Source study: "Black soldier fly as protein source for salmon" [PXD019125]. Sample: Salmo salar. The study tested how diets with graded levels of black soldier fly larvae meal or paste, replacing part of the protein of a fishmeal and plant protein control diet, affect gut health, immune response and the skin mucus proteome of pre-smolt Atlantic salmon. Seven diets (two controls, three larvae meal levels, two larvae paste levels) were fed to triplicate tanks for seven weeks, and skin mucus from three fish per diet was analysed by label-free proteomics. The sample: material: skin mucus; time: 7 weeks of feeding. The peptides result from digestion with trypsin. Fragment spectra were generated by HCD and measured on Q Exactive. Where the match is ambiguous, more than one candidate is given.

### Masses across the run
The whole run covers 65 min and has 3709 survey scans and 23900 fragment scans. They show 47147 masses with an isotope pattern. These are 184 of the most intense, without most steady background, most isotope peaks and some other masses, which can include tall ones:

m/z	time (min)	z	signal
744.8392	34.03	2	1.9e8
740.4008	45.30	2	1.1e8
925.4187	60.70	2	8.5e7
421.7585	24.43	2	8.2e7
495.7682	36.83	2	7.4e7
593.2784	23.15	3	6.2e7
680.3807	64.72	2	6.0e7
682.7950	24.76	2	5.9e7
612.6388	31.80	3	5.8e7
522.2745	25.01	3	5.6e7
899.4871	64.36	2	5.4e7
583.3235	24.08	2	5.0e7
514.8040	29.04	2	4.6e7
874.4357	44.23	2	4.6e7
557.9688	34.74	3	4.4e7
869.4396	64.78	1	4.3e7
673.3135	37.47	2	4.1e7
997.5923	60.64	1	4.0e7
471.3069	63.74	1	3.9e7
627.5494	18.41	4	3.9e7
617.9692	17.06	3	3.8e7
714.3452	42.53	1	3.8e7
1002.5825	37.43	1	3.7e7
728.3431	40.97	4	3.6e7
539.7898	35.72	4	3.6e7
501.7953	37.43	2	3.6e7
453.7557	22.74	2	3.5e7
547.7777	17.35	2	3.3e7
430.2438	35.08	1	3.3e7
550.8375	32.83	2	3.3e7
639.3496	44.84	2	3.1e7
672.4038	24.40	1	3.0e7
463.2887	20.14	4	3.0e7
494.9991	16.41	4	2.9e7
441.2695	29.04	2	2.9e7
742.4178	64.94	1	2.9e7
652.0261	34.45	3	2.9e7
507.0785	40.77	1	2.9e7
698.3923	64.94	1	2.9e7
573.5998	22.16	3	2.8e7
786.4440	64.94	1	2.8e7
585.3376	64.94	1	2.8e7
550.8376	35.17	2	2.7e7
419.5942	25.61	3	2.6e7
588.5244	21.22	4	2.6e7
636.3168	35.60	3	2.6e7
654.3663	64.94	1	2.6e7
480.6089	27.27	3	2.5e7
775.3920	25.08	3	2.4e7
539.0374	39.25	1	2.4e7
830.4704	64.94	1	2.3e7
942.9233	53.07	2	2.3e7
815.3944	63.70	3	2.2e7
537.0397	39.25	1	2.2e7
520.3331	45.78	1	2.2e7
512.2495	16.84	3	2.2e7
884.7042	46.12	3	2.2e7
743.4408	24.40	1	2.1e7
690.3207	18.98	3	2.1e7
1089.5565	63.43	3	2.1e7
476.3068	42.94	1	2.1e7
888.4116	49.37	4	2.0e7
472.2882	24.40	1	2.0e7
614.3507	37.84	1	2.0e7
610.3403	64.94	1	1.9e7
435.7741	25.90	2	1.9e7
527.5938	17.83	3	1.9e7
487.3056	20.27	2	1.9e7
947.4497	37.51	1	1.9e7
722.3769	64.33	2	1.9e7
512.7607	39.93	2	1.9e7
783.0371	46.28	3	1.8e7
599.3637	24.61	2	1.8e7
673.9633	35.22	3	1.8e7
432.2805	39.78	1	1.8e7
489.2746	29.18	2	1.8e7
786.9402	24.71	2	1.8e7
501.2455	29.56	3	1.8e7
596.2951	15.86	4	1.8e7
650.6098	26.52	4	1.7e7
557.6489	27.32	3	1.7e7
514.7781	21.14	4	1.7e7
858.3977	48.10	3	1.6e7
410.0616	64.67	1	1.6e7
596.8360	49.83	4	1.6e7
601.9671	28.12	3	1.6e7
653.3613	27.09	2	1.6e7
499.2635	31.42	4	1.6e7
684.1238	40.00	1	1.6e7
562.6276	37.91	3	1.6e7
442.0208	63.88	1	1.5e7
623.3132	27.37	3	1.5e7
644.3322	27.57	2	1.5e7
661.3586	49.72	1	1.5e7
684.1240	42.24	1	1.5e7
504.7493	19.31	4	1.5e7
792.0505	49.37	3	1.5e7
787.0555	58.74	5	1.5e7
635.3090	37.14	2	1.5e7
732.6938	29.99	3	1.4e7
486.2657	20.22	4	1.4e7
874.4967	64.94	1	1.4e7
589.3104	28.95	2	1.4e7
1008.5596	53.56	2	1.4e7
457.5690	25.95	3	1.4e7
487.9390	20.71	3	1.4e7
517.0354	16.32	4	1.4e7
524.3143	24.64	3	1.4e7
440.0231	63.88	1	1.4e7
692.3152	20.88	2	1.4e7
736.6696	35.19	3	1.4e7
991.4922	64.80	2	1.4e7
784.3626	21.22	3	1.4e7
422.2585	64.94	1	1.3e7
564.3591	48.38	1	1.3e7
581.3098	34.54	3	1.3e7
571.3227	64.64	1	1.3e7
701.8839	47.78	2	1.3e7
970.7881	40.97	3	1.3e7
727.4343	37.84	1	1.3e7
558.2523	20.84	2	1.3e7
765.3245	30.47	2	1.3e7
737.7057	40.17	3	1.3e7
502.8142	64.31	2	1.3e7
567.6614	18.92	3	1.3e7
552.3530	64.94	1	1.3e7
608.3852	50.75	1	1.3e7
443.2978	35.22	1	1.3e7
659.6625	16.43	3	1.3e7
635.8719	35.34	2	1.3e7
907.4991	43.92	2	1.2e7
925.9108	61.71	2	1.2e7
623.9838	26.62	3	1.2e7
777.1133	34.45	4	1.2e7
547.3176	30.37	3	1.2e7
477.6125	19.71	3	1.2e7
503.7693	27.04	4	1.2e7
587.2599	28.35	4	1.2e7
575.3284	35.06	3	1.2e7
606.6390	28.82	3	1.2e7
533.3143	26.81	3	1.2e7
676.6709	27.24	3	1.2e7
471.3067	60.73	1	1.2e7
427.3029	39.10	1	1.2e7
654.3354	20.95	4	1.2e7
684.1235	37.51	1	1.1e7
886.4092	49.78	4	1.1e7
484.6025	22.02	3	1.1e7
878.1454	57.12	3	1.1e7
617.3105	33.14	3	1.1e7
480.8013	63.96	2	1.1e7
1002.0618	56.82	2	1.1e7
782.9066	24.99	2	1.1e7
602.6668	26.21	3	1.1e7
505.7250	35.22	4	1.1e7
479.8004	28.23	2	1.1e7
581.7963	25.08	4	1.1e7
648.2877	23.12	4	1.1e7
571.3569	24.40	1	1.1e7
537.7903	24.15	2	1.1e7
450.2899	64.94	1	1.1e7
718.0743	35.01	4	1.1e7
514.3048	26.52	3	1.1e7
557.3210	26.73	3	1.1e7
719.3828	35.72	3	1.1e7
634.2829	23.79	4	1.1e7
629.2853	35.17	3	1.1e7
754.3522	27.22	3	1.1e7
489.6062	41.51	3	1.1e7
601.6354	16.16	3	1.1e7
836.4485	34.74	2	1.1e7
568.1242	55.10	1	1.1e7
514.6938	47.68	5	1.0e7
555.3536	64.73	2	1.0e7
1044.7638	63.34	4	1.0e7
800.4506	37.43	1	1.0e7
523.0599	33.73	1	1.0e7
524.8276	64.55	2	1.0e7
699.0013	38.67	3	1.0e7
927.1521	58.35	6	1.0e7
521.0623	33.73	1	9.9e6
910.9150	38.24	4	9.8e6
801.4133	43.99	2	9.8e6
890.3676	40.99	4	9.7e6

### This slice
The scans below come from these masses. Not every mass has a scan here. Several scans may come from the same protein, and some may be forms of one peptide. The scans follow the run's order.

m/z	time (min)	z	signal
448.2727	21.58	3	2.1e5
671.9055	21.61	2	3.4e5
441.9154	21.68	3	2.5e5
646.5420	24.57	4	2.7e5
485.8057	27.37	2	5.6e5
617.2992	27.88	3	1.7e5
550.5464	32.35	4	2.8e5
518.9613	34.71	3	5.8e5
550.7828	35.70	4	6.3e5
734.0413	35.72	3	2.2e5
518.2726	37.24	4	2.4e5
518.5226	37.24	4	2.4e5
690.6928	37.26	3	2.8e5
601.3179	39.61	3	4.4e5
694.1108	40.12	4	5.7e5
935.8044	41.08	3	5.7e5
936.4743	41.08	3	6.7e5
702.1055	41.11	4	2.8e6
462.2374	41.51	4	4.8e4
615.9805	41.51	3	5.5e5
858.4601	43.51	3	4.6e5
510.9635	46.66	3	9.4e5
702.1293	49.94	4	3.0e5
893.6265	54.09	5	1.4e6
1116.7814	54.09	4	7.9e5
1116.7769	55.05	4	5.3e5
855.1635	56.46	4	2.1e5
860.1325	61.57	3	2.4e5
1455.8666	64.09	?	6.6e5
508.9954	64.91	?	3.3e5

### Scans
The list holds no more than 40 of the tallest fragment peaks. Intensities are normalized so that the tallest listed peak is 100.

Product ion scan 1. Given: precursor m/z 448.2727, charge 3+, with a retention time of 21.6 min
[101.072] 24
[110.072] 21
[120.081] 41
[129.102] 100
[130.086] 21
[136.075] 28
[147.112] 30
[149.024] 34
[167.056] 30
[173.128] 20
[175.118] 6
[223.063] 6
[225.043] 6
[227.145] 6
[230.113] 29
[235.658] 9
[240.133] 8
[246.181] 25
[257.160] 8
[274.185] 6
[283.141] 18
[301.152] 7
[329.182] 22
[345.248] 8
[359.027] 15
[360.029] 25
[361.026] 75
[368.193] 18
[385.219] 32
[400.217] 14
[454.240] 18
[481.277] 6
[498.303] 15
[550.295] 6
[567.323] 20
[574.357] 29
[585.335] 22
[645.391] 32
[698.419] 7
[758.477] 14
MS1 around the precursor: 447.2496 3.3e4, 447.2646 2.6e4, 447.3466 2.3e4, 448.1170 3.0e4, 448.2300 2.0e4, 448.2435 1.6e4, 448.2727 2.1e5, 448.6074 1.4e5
Proposed peptide: KQQISLATQVVK
Conf.: very high
Competing matches: n/a
From: T-complex protein 1 subunit epsilon (LOC106590610, A0A1S3QB94)
Assignments:
129.102: y1-H2O
120.081: b2-H2O^2+
645.391: y6
385.219: b3
147.112: y1
230.113: internal TQ
574.357: y5
246.181: y2
101.072: imm Q
585.335: b5
329.182: internal QIS
130.086: y1-NH3
567.323: b5-H2O
173.128: y3^2+
368.193: b3-NH3
283.141: internal ATQ-H2O
498.303: b4
400.217: internal ATQV
758.477: y7
257.160: b2
240.133: b2-NH3
345.248: y3
301.152: internal ATQ
698.419: b6
481.277: b4-NH3

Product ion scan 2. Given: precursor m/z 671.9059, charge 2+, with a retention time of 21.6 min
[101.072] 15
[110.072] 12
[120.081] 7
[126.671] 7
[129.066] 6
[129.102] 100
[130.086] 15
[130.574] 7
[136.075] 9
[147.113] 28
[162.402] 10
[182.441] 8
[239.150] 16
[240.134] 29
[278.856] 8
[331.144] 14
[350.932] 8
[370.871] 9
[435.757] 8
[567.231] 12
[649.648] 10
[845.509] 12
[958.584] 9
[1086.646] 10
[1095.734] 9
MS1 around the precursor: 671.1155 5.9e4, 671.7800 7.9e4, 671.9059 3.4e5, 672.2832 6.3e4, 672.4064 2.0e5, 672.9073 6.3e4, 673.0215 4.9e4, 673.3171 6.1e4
Proposed peptide: KQQISLATQVVK
Conf.: high
Competing matches: n/a
From: T-complex protein 1 subunit epsilon (LOC106590610, A0A1S3QB94)
Assignments:
129.102: y1-H2O
240.134: b2-NH3
147.113: y1
239.150: b2-H2O
130.086: y1-NH3
101.072: imm Q
845.509: y8
1086.646: y10
958.584: y9
435.757: b8^2+

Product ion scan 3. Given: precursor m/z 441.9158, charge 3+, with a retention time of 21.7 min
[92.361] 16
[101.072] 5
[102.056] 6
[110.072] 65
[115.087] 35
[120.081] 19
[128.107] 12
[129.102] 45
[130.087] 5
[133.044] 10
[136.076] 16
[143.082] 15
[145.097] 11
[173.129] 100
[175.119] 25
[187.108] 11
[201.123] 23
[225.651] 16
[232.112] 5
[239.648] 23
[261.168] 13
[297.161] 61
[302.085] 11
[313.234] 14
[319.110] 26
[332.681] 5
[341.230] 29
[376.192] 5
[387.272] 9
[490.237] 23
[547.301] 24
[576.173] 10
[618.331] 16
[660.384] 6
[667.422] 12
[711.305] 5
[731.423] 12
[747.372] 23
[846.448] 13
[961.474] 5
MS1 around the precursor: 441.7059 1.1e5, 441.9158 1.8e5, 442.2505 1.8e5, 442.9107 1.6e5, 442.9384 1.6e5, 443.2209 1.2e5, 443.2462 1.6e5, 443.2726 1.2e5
Proposed peptide: RALHDALC(cam)VIR
Conf.: very high
Competing matches: n/a
From: T-complex protein 1 subunit epsilon (LOC106590610, A0A1S3QB94)
Assignments:
110.072: imm H
297.161: b5^2+
341.230: b3
175.119: y1
547.301: y4
239.648: b4^2+
313.234: a3
846.448: y7
731.423: y6
133.044: imm C(cam)
387.272: y3
660.384: y5
332.681: b6^2+

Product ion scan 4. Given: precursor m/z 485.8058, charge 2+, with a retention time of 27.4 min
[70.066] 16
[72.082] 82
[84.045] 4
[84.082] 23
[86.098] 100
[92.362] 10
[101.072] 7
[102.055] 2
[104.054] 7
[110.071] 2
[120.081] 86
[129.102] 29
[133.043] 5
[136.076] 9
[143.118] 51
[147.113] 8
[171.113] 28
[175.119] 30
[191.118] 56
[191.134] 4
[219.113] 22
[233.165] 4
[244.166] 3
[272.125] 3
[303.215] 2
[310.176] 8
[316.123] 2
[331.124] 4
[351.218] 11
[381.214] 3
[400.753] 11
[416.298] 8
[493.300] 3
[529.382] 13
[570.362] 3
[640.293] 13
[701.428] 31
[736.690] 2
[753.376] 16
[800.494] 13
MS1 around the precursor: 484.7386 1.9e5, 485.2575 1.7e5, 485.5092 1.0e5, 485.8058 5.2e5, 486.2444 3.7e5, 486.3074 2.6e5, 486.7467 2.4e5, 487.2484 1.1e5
Proposed peptide: GLVGDIIKR
Conf.: very high
Competing matches: n/a
From: Nucleoside diphosphate kinase (NDKA, B5XCJ8)
Assignments:
86.098: imm L/I
72.082: imm V
143.118: a2
701.428: y6
175.119: y1
171.113: b2
84.082: imm K-NH3
800.494: y7
529.382: y4
351.218: y6^2+
400.753: y7^2+
416.298: y3
272.125: internal VGD
303.215: y2

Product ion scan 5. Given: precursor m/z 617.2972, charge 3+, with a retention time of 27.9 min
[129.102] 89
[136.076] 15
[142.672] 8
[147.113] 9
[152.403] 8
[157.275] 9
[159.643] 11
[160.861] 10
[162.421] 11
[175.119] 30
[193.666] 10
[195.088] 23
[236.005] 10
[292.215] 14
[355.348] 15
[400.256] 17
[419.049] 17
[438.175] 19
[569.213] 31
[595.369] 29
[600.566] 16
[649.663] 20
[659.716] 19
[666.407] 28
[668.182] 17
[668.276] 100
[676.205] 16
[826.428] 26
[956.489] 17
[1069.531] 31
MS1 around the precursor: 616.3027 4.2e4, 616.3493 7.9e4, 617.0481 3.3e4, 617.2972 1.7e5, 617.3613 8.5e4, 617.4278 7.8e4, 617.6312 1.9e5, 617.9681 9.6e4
Proposed peptide: HGQDMVLNEC(cam)AGHLLR
Conf.: very high
Competing matches: n/a
From: Glutathione synthetase (gss, A0A1S3MEJ0)
Assignments:
668.276: b6
569.213: b5
1069.531: y9
175.119: y1
595.369: y5
666.407: y6
826.428: y7
195.088: b2
438.175: b4

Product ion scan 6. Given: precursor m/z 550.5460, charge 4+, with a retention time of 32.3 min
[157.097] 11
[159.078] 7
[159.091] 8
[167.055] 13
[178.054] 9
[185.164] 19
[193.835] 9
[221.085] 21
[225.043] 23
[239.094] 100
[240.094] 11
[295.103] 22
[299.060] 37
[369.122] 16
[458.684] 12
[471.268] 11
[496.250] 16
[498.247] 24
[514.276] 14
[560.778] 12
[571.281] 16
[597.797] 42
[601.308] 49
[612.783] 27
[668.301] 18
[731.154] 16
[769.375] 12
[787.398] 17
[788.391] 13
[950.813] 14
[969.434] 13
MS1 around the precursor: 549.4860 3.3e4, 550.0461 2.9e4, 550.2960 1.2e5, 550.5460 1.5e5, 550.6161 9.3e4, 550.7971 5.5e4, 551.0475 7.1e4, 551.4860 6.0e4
Proposed peptide: KLLKEYEGVFGFSVSHTTR via the M+1 peak
Conf.: low
Competing matches: n/a
From: Guanylate kinase (LOC106569342, A0A1S3LYX3), if the peptide is right
Assignments:
601.308: y5
787.398: y7
496.250: y9^2+
514.276: y4
560.778: y10-H2O^2+
471.268: b12^3+

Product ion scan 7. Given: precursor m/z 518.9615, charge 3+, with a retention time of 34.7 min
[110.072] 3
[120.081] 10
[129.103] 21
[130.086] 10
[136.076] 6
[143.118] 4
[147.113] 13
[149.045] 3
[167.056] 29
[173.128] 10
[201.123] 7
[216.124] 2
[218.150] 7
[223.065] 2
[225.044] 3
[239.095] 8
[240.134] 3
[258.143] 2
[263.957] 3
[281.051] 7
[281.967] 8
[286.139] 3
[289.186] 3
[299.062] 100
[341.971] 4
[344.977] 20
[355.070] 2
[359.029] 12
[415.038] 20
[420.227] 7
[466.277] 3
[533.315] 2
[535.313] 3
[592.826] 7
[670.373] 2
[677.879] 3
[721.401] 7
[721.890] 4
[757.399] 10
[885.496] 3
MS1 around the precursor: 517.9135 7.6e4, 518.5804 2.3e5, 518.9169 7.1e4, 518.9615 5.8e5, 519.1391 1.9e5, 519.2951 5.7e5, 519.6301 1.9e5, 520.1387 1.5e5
Proposed peptide: LSGLDALKSHIMAAK
Conf.: very high
Competing matches: n/a
From: T-complex protein 1 subunit epsilon (LOC106590610, A0A1S3QB94)
Assignments:
129.103: y1-H2O
147.113: y1
130.086: y1-NH3
757.399: y7
173.128: a2
218.150: y2
420.227: y4
201.123: b2
592.826: y11^2+
721.401: y14^2+
289.186: y3
535.313: y10^2+
885.496: b9
677.879: y13^2+
466.277: internal LKSH
286.139: internal GLD
240.134: b3-H2O
110.072: imm H
533.315: y5
258.143: b3
670.373: b7

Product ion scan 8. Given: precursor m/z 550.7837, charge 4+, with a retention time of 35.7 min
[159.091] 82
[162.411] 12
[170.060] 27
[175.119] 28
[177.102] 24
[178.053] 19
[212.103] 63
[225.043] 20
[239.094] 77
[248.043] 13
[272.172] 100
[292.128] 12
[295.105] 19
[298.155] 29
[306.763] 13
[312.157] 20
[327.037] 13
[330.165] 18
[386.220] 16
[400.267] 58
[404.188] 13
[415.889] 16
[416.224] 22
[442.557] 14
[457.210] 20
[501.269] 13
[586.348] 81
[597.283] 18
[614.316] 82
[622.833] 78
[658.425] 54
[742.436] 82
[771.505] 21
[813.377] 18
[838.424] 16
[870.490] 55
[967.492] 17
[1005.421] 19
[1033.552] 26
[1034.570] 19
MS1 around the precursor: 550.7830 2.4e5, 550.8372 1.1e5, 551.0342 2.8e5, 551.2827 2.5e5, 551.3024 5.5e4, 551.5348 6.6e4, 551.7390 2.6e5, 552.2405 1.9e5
Proposed peptide: WKAPMIDNPNYQGVWKPR
Conf.: very high
Competing matches: n/a
From: Calnexin (LOC106604570, A0A1S3RSJ5)
Assignments:
272.172: y2
159.091: imm W
742.436: y6
614.316: b5
586.348: y4
622.833: y10^2+
212.103: internal NP
400.267: y3
870.490: y7
298.155: b2-NH3
175.119: y1
1033.552: y8
457.210: internal PMID
597.283: b5-NH3
386.220: b3
292.128: internal YQ

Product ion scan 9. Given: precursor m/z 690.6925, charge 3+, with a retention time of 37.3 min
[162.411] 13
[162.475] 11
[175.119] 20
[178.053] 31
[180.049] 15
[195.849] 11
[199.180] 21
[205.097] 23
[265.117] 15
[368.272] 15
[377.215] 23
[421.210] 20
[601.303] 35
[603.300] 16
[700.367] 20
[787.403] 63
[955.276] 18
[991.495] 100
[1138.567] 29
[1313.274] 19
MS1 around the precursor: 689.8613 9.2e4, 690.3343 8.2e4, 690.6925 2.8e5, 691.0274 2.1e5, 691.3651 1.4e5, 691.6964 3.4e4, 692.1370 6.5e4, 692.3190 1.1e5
Proposed peptide: LLKEYEGVFGFSVSHTTR
Conf.: high
Competing matches: n/a
From: Guanylate kinase (LOC106569342, A0A1S3LYX3)
Assignments:
991.495: y9
787.403: y7
601.303: y5
1138.567: y10
377.215: y3
205.097: internal FG
199.180: a2
421.210: internal KEY
700.367: y6
175.119: y1

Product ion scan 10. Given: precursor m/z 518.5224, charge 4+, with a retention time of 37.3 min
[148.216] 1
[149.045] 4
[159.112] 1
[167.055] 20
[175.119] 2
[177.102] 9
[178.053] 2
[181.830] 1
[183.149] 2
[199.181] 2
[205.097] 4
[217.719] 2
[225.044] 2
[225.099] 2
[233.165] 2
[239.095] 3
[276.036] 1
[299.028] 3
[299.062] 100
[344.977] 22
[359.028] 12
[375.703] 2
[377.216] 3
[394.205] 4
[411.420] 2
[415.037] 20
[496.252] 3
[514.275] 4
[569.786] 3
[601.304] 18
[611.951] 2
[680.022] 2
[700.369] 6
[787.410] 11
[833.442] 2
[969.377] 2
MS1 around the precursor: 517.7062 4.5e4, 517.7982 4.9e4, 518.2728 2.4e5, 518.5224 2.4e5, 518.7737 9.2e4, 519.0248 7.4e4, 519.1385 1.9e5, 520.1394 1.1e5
Proposed peptide: LLKEYEGVFGFSVSHTTR via the M+1 peak
Conf.: very high
Competing matches: n/a
From: Guanylate kinase (LOC106569342, A0A1S3LYX3)
Assignments:
601.304: y5
787.410: y7
700.369: y6
514.275: y4
394.205: y7^2+
377.216: y3
496.252: y9^2+
569.786: y10^2+
833.442: b7
199.181: a2
175.119: y1

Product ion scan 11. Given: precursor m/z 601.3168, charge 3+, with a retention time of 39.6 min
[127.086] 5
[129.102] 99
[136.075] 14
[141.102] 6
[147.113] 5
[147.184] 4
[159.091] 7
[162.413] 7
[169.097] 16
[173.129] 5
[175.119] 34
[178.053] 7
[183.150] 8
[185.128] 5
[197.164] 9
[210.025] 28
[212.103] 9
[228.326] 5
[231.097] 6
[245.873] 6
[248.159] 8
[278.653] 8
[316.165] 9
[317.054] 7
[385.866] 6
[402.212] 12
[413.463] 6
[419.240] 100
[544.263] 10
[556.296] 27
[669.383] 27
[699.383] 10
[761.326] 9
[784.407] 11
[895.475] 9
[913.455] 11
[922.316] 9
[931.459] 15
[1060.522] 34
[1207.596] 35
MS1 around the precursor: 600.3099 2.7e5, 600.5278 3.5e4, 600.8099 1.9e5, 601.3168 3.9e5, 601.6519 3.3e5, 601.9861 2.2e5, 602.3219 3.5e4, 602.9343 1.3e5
Proposed peptide: KIANPAFFEDLHPFR
Conf.: very high
Competing matches: n/a
From: a variant or close relative of Calnexin (LOC106604570, A0A1S3RSJ5)
Assignments:
419.240: y3
1207.596: y9
175.119: y1
1060.522: y8
669.383: y5
556.296: y4
169.097: internal PA
402.212: y3-NH3
913.455: y7
784.407: y6
212.103: internal NP
316.165: internal PAF
278.653: y4^2+
141.102: internal PA-CO
185.128: internal IA

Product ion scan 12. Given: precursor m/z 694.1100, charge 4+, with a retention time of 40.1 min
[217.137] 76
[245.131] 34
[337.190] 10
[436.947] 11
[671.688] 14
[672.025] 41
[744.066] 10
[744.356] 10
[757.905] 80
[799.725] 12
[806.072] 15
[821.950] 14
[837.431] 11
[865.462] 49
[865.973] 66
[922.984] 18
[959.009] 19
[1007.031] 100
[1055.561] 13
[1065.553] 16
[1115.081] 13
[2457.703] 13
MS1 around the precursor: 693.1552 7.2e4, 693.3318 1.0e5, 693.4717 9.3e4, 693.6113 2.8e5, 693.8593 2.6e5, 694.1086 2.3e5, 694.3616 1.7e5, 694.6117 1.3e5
Proposed peptide: LMLGETNPADSKPGSIRGDLC(cam)ITLGR via the M+2 peak
Conf.: low
Competing matches: n/a
From: a variant or close relative of Nucleoside diphosphate kinase (NDKA, B5XCJ8), if the peptide is right
Assignments:
1007.031: y19^2+
757.905: y14^2+
217.137: a2
865.462: y16^2+
672.025: y19^3+ 13C
245.131: b2
922.984: y17^2+
821.950: y15^2+
671.688: y19^3+

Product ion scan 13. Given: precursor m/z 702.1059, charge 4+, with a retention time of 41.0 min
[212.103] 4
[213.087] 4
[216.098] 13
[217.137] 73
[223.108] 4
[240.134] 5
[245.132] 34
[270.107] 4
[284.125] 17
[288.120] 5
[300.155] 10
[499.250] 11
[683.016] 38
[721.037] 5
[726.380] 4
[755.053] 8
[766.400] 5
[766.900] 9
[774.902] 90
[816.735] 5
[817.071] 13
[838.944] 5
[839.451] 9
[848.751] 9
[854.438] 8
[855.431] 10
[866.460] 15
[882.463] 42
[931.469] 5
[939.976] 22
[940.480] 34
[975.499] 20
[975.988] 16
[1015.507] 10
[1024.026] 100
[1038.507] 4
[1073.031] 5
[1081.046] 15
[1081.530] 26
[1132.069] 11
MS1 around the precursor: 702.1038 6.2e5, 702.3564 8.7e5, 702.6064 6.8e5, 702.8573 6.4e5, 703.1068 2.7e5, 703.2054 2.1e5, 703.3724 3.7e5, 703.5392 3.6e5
Proposed peptide: LMLGETNPADSKPGSIRGDFC(cam)ITLGR
Conf.: high
Competing matches: n/a
From: Nucleoside diphosphate kinase (NDKA, B5XCJ8)
Assignments:
1024.026: y19^2+
774.902: y14^2+
217.137: a2
882.463: y16^2+
683.016: y19^3+
245.132: b2
940.480: y17^2+ 13C
939.976: y17^2+
975.499: y18^2+
284.125: internal PAD
866.460: y7
1081.046: y20^2+
216.098: internal TN
499.250: internal PADSK
300.155: internal LGE
1015.507: y19-NH3^2+
766.900: y14-NH3^2+ 13C
839.451: y15^2+ 13C
854.438: y24^3+
838.944: y15^2+
721.037: y20^3+
288.120: internal GET
766.400: y14-NH3^2+
931.469: y17-NH3^2+
816.735: y23^3+
1038.507: y9
270.107: internal GET-H2O
212.103: internal NP
726.380: y13^2+

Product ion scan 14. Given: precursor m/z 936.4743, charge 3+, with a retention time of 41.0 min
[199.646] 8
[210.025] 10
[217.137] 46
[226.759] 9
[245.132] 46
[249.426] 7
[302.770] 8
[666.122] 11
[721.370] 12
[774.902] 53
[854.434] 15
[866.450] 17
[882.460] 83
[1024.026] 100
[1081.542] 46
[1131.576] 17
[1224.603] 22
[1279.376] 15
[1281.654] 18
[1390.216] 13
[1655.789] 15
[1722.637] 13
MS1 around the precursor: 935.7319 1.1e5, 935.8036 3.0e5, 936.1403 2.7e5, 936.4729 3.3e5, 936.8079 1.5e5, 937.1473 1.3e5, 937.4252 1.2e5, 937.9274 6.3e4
Proposed peptide: LMLGETNPADSKPGSIRGDFC(cam)ITLGR via the M+2 peak
Conf.: high
Competing matches: n/a
From: Nucleoside diphosphate kinase (NDKA, B5XCJ8)
Assignments:
1024.026: y19^2+
882.460: y16^2+
774.902: y14^2+
217.137: a2
245.132: b2
1224.603: y23^2+
1131.576: y21^2+
866.450: y7
854.434: y24^3+

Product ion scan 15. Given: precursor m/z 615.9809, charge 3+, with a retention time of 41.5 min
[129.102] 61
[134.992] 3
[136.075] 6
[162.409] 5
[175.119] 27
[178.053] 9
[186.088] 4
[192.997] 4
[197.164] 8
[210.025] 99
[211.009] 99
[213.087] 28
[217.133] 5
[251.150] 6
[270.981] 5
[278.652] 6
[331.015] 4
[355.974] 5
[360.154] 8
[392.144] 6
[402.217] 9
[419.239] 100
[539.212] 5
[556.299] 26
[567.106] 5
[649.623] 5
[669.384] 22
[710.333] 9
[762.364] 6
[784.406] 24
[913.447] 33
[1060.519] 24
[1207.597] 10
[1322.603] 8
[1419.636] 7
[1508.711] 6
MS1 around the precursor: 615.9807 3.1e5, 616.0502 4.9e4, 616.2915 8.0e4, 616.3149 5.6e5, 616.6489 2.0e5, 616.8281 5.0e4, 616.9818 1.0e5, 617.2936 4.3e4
Proposed peptide: KIANPDFFEDLHPFR
Conf.: very high
Competing matches: n/a
From: Calnexin (LOC106604570, A0A1S3RSJ5)
Assignments:
419.239: y3
913.447: y7
213.087: internal PD
175.119: y1
556.299: y4
1060.519: y8
784.406: y6
669.384: y5
1207.597: y9
402.217: y3-NH3
710.333: y11^2+
360.154: internal PDF
1322.603: y10
278.652: y4^2+
392.144: internal FED
251.150: internal LH
539.212: internal DFFE
186.088: internal AN

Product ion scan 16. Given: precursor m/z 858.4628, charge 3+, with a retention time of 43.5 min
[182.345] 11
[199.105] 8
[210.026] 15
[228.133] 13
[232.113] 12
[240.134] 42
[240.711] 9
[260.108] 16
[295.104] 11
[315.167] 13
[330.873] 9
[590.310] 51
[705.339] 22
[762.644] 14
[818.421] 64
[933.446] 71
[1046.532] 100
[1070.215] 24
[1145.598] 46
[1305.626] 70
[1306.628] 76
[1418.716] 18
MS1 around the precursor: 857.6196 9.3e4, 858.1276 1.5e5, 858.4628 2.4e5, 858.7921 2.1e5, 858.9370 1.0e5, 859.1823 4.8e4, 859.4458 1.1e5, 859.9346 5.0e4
Proposed peptide: ASVQAVKDKNLIC(cam)VLDIDMQGVR via the M+1 peak
Conf.: high
Competing matches: n/a
From: Guanylate kinase (LOC106569342, A0A1S3LYX3)
Assignments:
1046.532: y9
1306.628: y11 13C
933.446: y8
1305.626: y11
818.421: y7
590.310: y5
1145.598: y10
240.134: b3-H2O
705.339: y6
1418.716: y12
260.108: internal C(cam)V
228.133: internal VQ
315.167: internal SVQ
232.113: internal C(cam)V-CO

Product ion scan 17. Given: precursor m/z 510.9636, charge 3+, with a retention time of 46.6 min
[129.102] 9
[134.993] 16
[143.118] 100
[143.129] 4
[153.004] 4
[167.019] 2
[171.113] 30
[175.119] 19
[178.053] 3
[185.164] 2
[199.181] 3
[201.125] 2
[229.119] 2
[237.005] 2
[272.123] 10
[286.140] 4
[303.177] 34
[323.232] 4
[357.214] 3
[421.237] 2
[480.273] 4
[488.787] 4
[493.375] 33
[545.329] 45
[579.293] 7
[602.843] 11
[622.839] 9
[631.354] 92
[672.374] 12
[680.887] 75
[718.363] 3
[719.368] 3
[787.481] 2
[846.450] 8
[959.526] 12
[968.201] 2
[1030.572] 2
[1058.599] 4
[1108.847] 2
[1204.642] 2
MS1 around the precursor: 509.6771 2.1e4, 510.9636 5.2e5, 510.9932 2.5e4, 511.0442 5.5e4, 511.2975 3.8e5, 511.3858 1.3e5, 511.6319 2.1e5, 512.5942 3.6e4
Compared with scan 4, the neutral mass is about 560.27 Da heavier. Recurring here: that scan's b2 and y1. Shifted by that mass, divided by the ion's charge: scan 4's y6^2+ to 631.354 (y10^2+ here), y7^2+ to 680.887 (y11^2+ here).
Proposed peptide: GLVGDIIKRFEQR
Conf.: very high
Competing matches: n/a
From: Nucleoside diphosphate kinase (NDKA, B5XCJ8)
Assignments:
143.118: a2
631.354: y10^2+
680.887: y11^2+
545.329: y8^2+
303.177: y2
171.113: b2
175.119: y1
672.374: y11-NH3^2+
602.843: y9^2+
272.123: internal VGD
622.839: y10-NH3^2+
846.450: y6-NH3
579.293: y4
286.140: internal GDI
488.787: y7^2+
480.273: y7-NH3^2+
718.363: y5-NH3
421.237: y10^3+
229.119: internal DI
201.125: internal DI-CO

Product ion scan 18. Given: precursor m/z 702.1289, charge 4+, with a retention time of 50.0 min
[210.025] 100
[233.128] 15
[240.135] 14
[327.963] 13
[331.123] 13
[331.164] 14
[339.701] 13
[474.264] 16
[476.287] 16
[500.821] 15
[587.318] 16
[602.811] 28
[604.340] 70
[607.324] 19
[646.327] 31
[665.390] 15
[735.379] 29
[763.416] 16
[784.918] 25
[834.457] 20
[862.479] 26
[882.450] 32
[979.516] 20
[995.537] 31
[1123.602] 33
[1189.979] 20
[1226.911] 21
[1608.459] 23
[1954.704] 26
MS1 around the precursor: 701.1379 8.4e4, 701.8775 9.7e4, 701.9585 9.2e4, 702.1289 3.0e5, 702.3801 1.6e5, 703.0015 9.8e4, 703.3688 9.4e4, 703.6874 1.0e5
Proposed peptide: LLHDQVGVVQFGPYKQLFMQTLSR via the M+1 peak
Conf.: high
Competing matches: n/a
From: Coatomer subunit alpha (COPA, B5X3T4)
Assignments:
604.340: y5
1123.602: y9
882.450: y7
995.537: y8
735.379: y6
862.479: b8
784.918: y13^2+
607.324: b5
763.416: b7
476.287: y4
587.318: y5-NH3
240.135: b4^2+

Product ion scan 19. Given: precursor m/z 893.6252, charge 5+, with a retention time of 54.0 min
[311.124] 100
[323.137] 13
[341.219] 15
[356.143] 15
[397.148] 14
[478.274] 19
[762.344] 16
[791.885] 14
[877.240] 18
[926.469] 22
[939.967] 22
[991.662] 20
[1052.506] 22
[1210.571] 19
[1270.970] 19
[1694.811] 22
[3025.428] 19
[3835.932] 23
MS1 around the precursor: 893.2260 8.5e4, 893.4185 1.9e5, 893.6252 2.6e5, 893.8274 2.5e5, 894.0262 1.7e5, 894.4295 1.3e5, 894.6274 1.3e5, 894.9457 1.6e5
Proposed peptide: NIIHGSDSLDSANKEIALWFKPEEMVEYKSC(cam)QNGFLYE via the M+2 peak
Conf.: very low
Competing matches: NIIHGSDSLDSANKEIALWFKPEEMVEYKSC(cam)QN(deam)GFLYE via the M+1 peak, very low
The extra dalton could be deamidation or an isotope peak.
From: Nucleoside diphosphate kinase (NDKA, B5XCJ8), if the peptide is right
Assignments under the best match:
311.124: y2
939.967: b18^2+
1694.811: b16
1052.506: b10
1210.571: b12
478.274: b4
356.143: internal PEE
341.219: b3
397.148: internal HGSD

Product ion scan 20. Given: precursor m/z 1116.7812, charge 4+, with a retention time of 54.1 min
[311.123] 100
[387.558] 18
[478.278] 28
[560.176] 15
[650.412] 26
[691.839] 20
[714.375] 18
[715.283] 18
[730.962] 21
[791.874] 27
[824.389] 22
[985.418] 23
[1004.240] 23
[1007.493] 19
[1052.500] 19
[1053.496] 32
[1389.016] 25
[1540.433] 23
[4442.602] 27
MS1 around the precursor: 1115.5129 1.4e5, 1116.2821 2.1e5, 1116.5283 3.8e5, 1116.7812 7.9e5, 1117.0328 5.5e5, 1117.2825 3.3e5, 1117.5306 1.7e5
Proposed peptide: NIIHGSDSLDSANKEIALWFKPEEMVEYKSC(cam)QNGFLYE via the M+2 peak
Conf.: low
Competing matches: NIIHGSDSLDSANKEIALWFKPEEMVEYKSC(cam)QN(deam)GFLYE via the M+1 peak, very low; NIIHGSDSLDSAN(deam)KEIALWFKPEEMVEYKSC(cam)QNGFLYE via the M+1 peak, very low
The extra dalton could be deamidation or an isotope peak.
From: Nucleoside diphosphate kinase (NDKA, B5XCJ8), if the peptide is right
Assignments under the best match:
311.123: y2
1053.496: b10 13C
478.278: b4
824.389: b8
1052.500: b10

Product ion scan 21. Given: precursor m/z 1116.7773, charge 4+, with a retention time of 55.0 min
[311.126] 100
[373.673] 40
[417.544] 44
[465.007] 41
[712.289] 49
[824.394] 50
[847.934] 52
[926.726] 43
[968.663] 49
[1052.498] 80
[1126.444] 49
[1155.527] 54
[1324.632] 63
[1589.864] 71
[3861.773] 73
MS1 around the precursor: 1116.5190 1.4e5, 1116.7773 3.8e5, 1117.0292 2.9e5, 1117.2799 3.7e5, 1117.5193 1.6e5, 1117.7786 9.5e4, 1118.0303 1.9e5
Proposed peptide: NIIHGSDSLDSANKEIALWFKPEEMVEYKSC(cam)QN(deam)GFLYE via the M+1 peak
Conf.: low
Competing matches: n/a
From: Nucleoside diphosphate kinase (NDKA, B5XCJ8), if the peptide is right
Assignments:
311.126: y2
1052.498: b10
1324.632: b13
847.934: b16^2+
824.394: b8

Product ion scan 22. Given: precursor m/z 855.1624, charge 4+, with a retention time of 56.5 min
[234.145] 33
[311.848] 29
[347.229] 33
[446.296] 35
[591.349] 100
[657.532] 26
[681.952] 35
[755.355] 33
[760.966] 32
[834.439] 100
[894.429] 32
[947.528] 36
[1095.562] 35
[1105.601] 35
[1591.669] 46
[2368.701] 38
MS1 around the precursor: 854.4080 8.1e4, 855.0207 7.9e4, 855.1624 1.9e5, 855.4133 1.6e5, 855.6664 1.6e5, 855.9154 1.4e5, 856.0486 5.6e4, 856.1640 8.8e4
Proposed peptide: VTYKVPEPTGEHFFAESFDMGTLDSWVLSK
Conf.: low
Competing matches: n/a
From: a variant or close relative of Calnexin (LOC106604570, A0A1S3RSJ5), if the peptide is right
Assignments:
591.349: b5
834.439: y7
947.528: y8
1105.601: y10
446.296: y4
347.229: y3
234.145: y2

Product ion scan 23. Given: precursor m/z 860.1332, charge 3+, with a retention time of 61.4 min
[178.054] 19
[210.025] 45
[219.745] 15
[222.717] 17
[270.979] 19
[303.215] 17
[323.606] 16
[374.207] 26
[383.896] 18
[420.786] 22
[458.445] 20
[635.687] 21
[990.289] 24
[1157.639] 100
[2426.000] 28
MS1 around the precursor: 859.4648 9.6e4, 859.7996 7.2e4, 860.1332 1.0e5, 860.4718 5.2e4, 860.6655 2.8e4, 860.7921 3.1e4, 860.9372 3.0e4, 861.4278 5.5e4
Proposed peptide: TTDLNPIYIFIQPPSMSILEKR via the M+2 peak
Conf.: low
Competing matches: n/a
From: Guanylate kinase (LOC106569342, A0A1S3LYX3), if the peptide is right
Assignments:
1157.639: y10
374.207: internal PIY
303.215: y2

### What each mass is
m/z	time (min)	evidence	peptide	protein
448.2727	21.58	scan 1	KQQISLATQVVK	T-complex protein 1 subunit epsilon (A0A1S3QB94)
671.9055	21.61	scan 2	KQQISLATQVVK	T-complex protein 1 subunit epsilon (A0A1S3QB94)
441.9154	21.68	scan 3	RALHDALC(cam)VIR	T-complex protein 1 subunit epsilon (A0A1S3QB94)
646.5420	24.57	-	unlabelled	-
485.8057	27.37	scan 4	GLVGDIIKR	NDKA
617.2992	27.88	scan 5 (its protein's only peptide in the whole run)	HGQDMVLNEC(cam)AGHLLR	gss (rests on one peptide)
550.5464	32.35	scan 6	KLLKEYEGVFGFSVSHTTR via the M+1 peak (uncertain)	Guanylate kinase (A0A1S3LYX3), if the peptide is right
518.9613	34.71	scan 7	LSGLDALKSHIMAAK	T-complex protein 1 subunit epsilon (A0A1S3QB94)
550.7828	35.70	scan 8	WKAPMIDNPNYQGVWKPR	Calnexin (A0A1S3RSJ5)
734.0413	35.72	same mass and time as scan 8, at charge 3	WKAPMIDNPNYQGVWKPR	Calnexin (A0A1S3RSJ5)
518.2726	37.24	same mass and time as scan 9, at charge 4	LLKEYEGVFGFSVSHTTR	Guanylate kinase (A0A1S3LYX3)
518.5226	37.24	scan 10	LLKEYEGVFGFSVSHTTR via the M+1 peak	Guanylate kinase (A0A1S3LYX3)
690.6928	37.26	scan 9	LLKEYEGVFGFSVSHTTR	Guanylate kinase (A0A1S3LYX3)
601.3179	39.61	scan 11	KIANPAFFEDLHPFR	a variant or close relative of Calnexin (A0A1S3RSJ5)
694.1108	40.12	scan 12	LMLGETNPADSKPGSIRGDLC(cam)ITLGR via the M+2 peak (uncertain)	a variant or close relative of NDKA, if the peptide is right
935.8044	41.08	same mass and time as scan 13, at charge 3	LMLGETNPADSKPGSIRGDFC(cam)ITLGR	NDKA
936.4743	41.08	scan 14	LMLGETNPADSKPGSIRGDFC(cam)ITLGR via the M+2 peak	NDKA
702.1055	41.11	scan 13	LMLGETNPADSKPGSIRGDFC(cam)ITLGR	NDKA
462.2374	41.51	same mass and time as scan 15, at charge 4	KIANPDFFEDLHPFR	Calnexin (A0A1S3RSJ5)
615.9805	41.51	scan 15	KIANPDFFEDLHPFR	Calnexin (A0A1S3RSJ5)
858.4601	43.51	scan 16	ASVQAVKDKNLIC(cam)VLDIDMQGVR via the M+1 peak	Guanylate kinase (A0A1S3LYX3)
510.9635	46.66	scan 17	GLVGDIIKRFEQR	NDKA
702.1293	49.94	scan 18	LLHDQVGVVQFGPYKQLFMQTLSR via the M+1 peak	COPA
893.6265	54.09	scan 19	NIIHGSDSLDSANKEIALWFKPEEMVEYKSC(cam)QNGFLYE via the M+2 peak (only a guess)	NDKA, if the peptide is right
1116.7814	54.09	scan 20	NIIHGSDSLDSANKEIALWFKPEEMVEYKSC(cam)QNGFLYE via the M+2 peak (only a guess)	NDKA, if the peptide is right
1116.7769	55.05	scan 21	NIIHGSDSLDSANKEIALWFKPEEMVEYKSC(cam)QN(deam)GFLYE via the M+1 peak (uncertain)	NDKA, if the peptide is right
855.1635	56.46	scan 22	VTYKVPEPTGEHFFAESFDMGTLDSWVLSK (uncertain)	a variant or close relative of Calnexin (A0A1S3RSJ5), if the peptide is right
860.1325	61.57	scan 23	TTDLNPIYIFIQPPSMSILEKR via the M+2 peak (uncertain)	Guanylate kinase (A0A1S3LYX3), if the peptide is right
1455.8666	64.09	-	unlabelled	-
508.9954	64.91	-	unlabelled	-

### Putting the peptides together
- Scans 1, 2, 3 and 7: 3 peptides of T-complex protein 1 subunit epsilon (LOC106590610, A0A1S3QB94). These scans cover residues 28-42, 400-410 and 514-525 of its 541 residues.
- Scans 4, 13, 14 and 17: 3 peptides of Nucleoside diphosphate kinase (NDKA, B5XCJ8). These scans cover residues 19-31 and 89-114 of its 152 residues. Scans 12, 19, 20 and 21 may belong here too.
- Scans 8, 11 and 15: 3 peptides of Calnexin (LOC106604570, A0A1S3RSJ5) or of its close relatives. Scan 22 may belong here too.
- Scans 9, 10 and 16: 2 peptides of Guanylate kinase (LOC106569342, A0A1S3LYX3). These scans cover residues 36-53 and 98-120 of its 211 residues. Scans 6 and 23 may belong here too.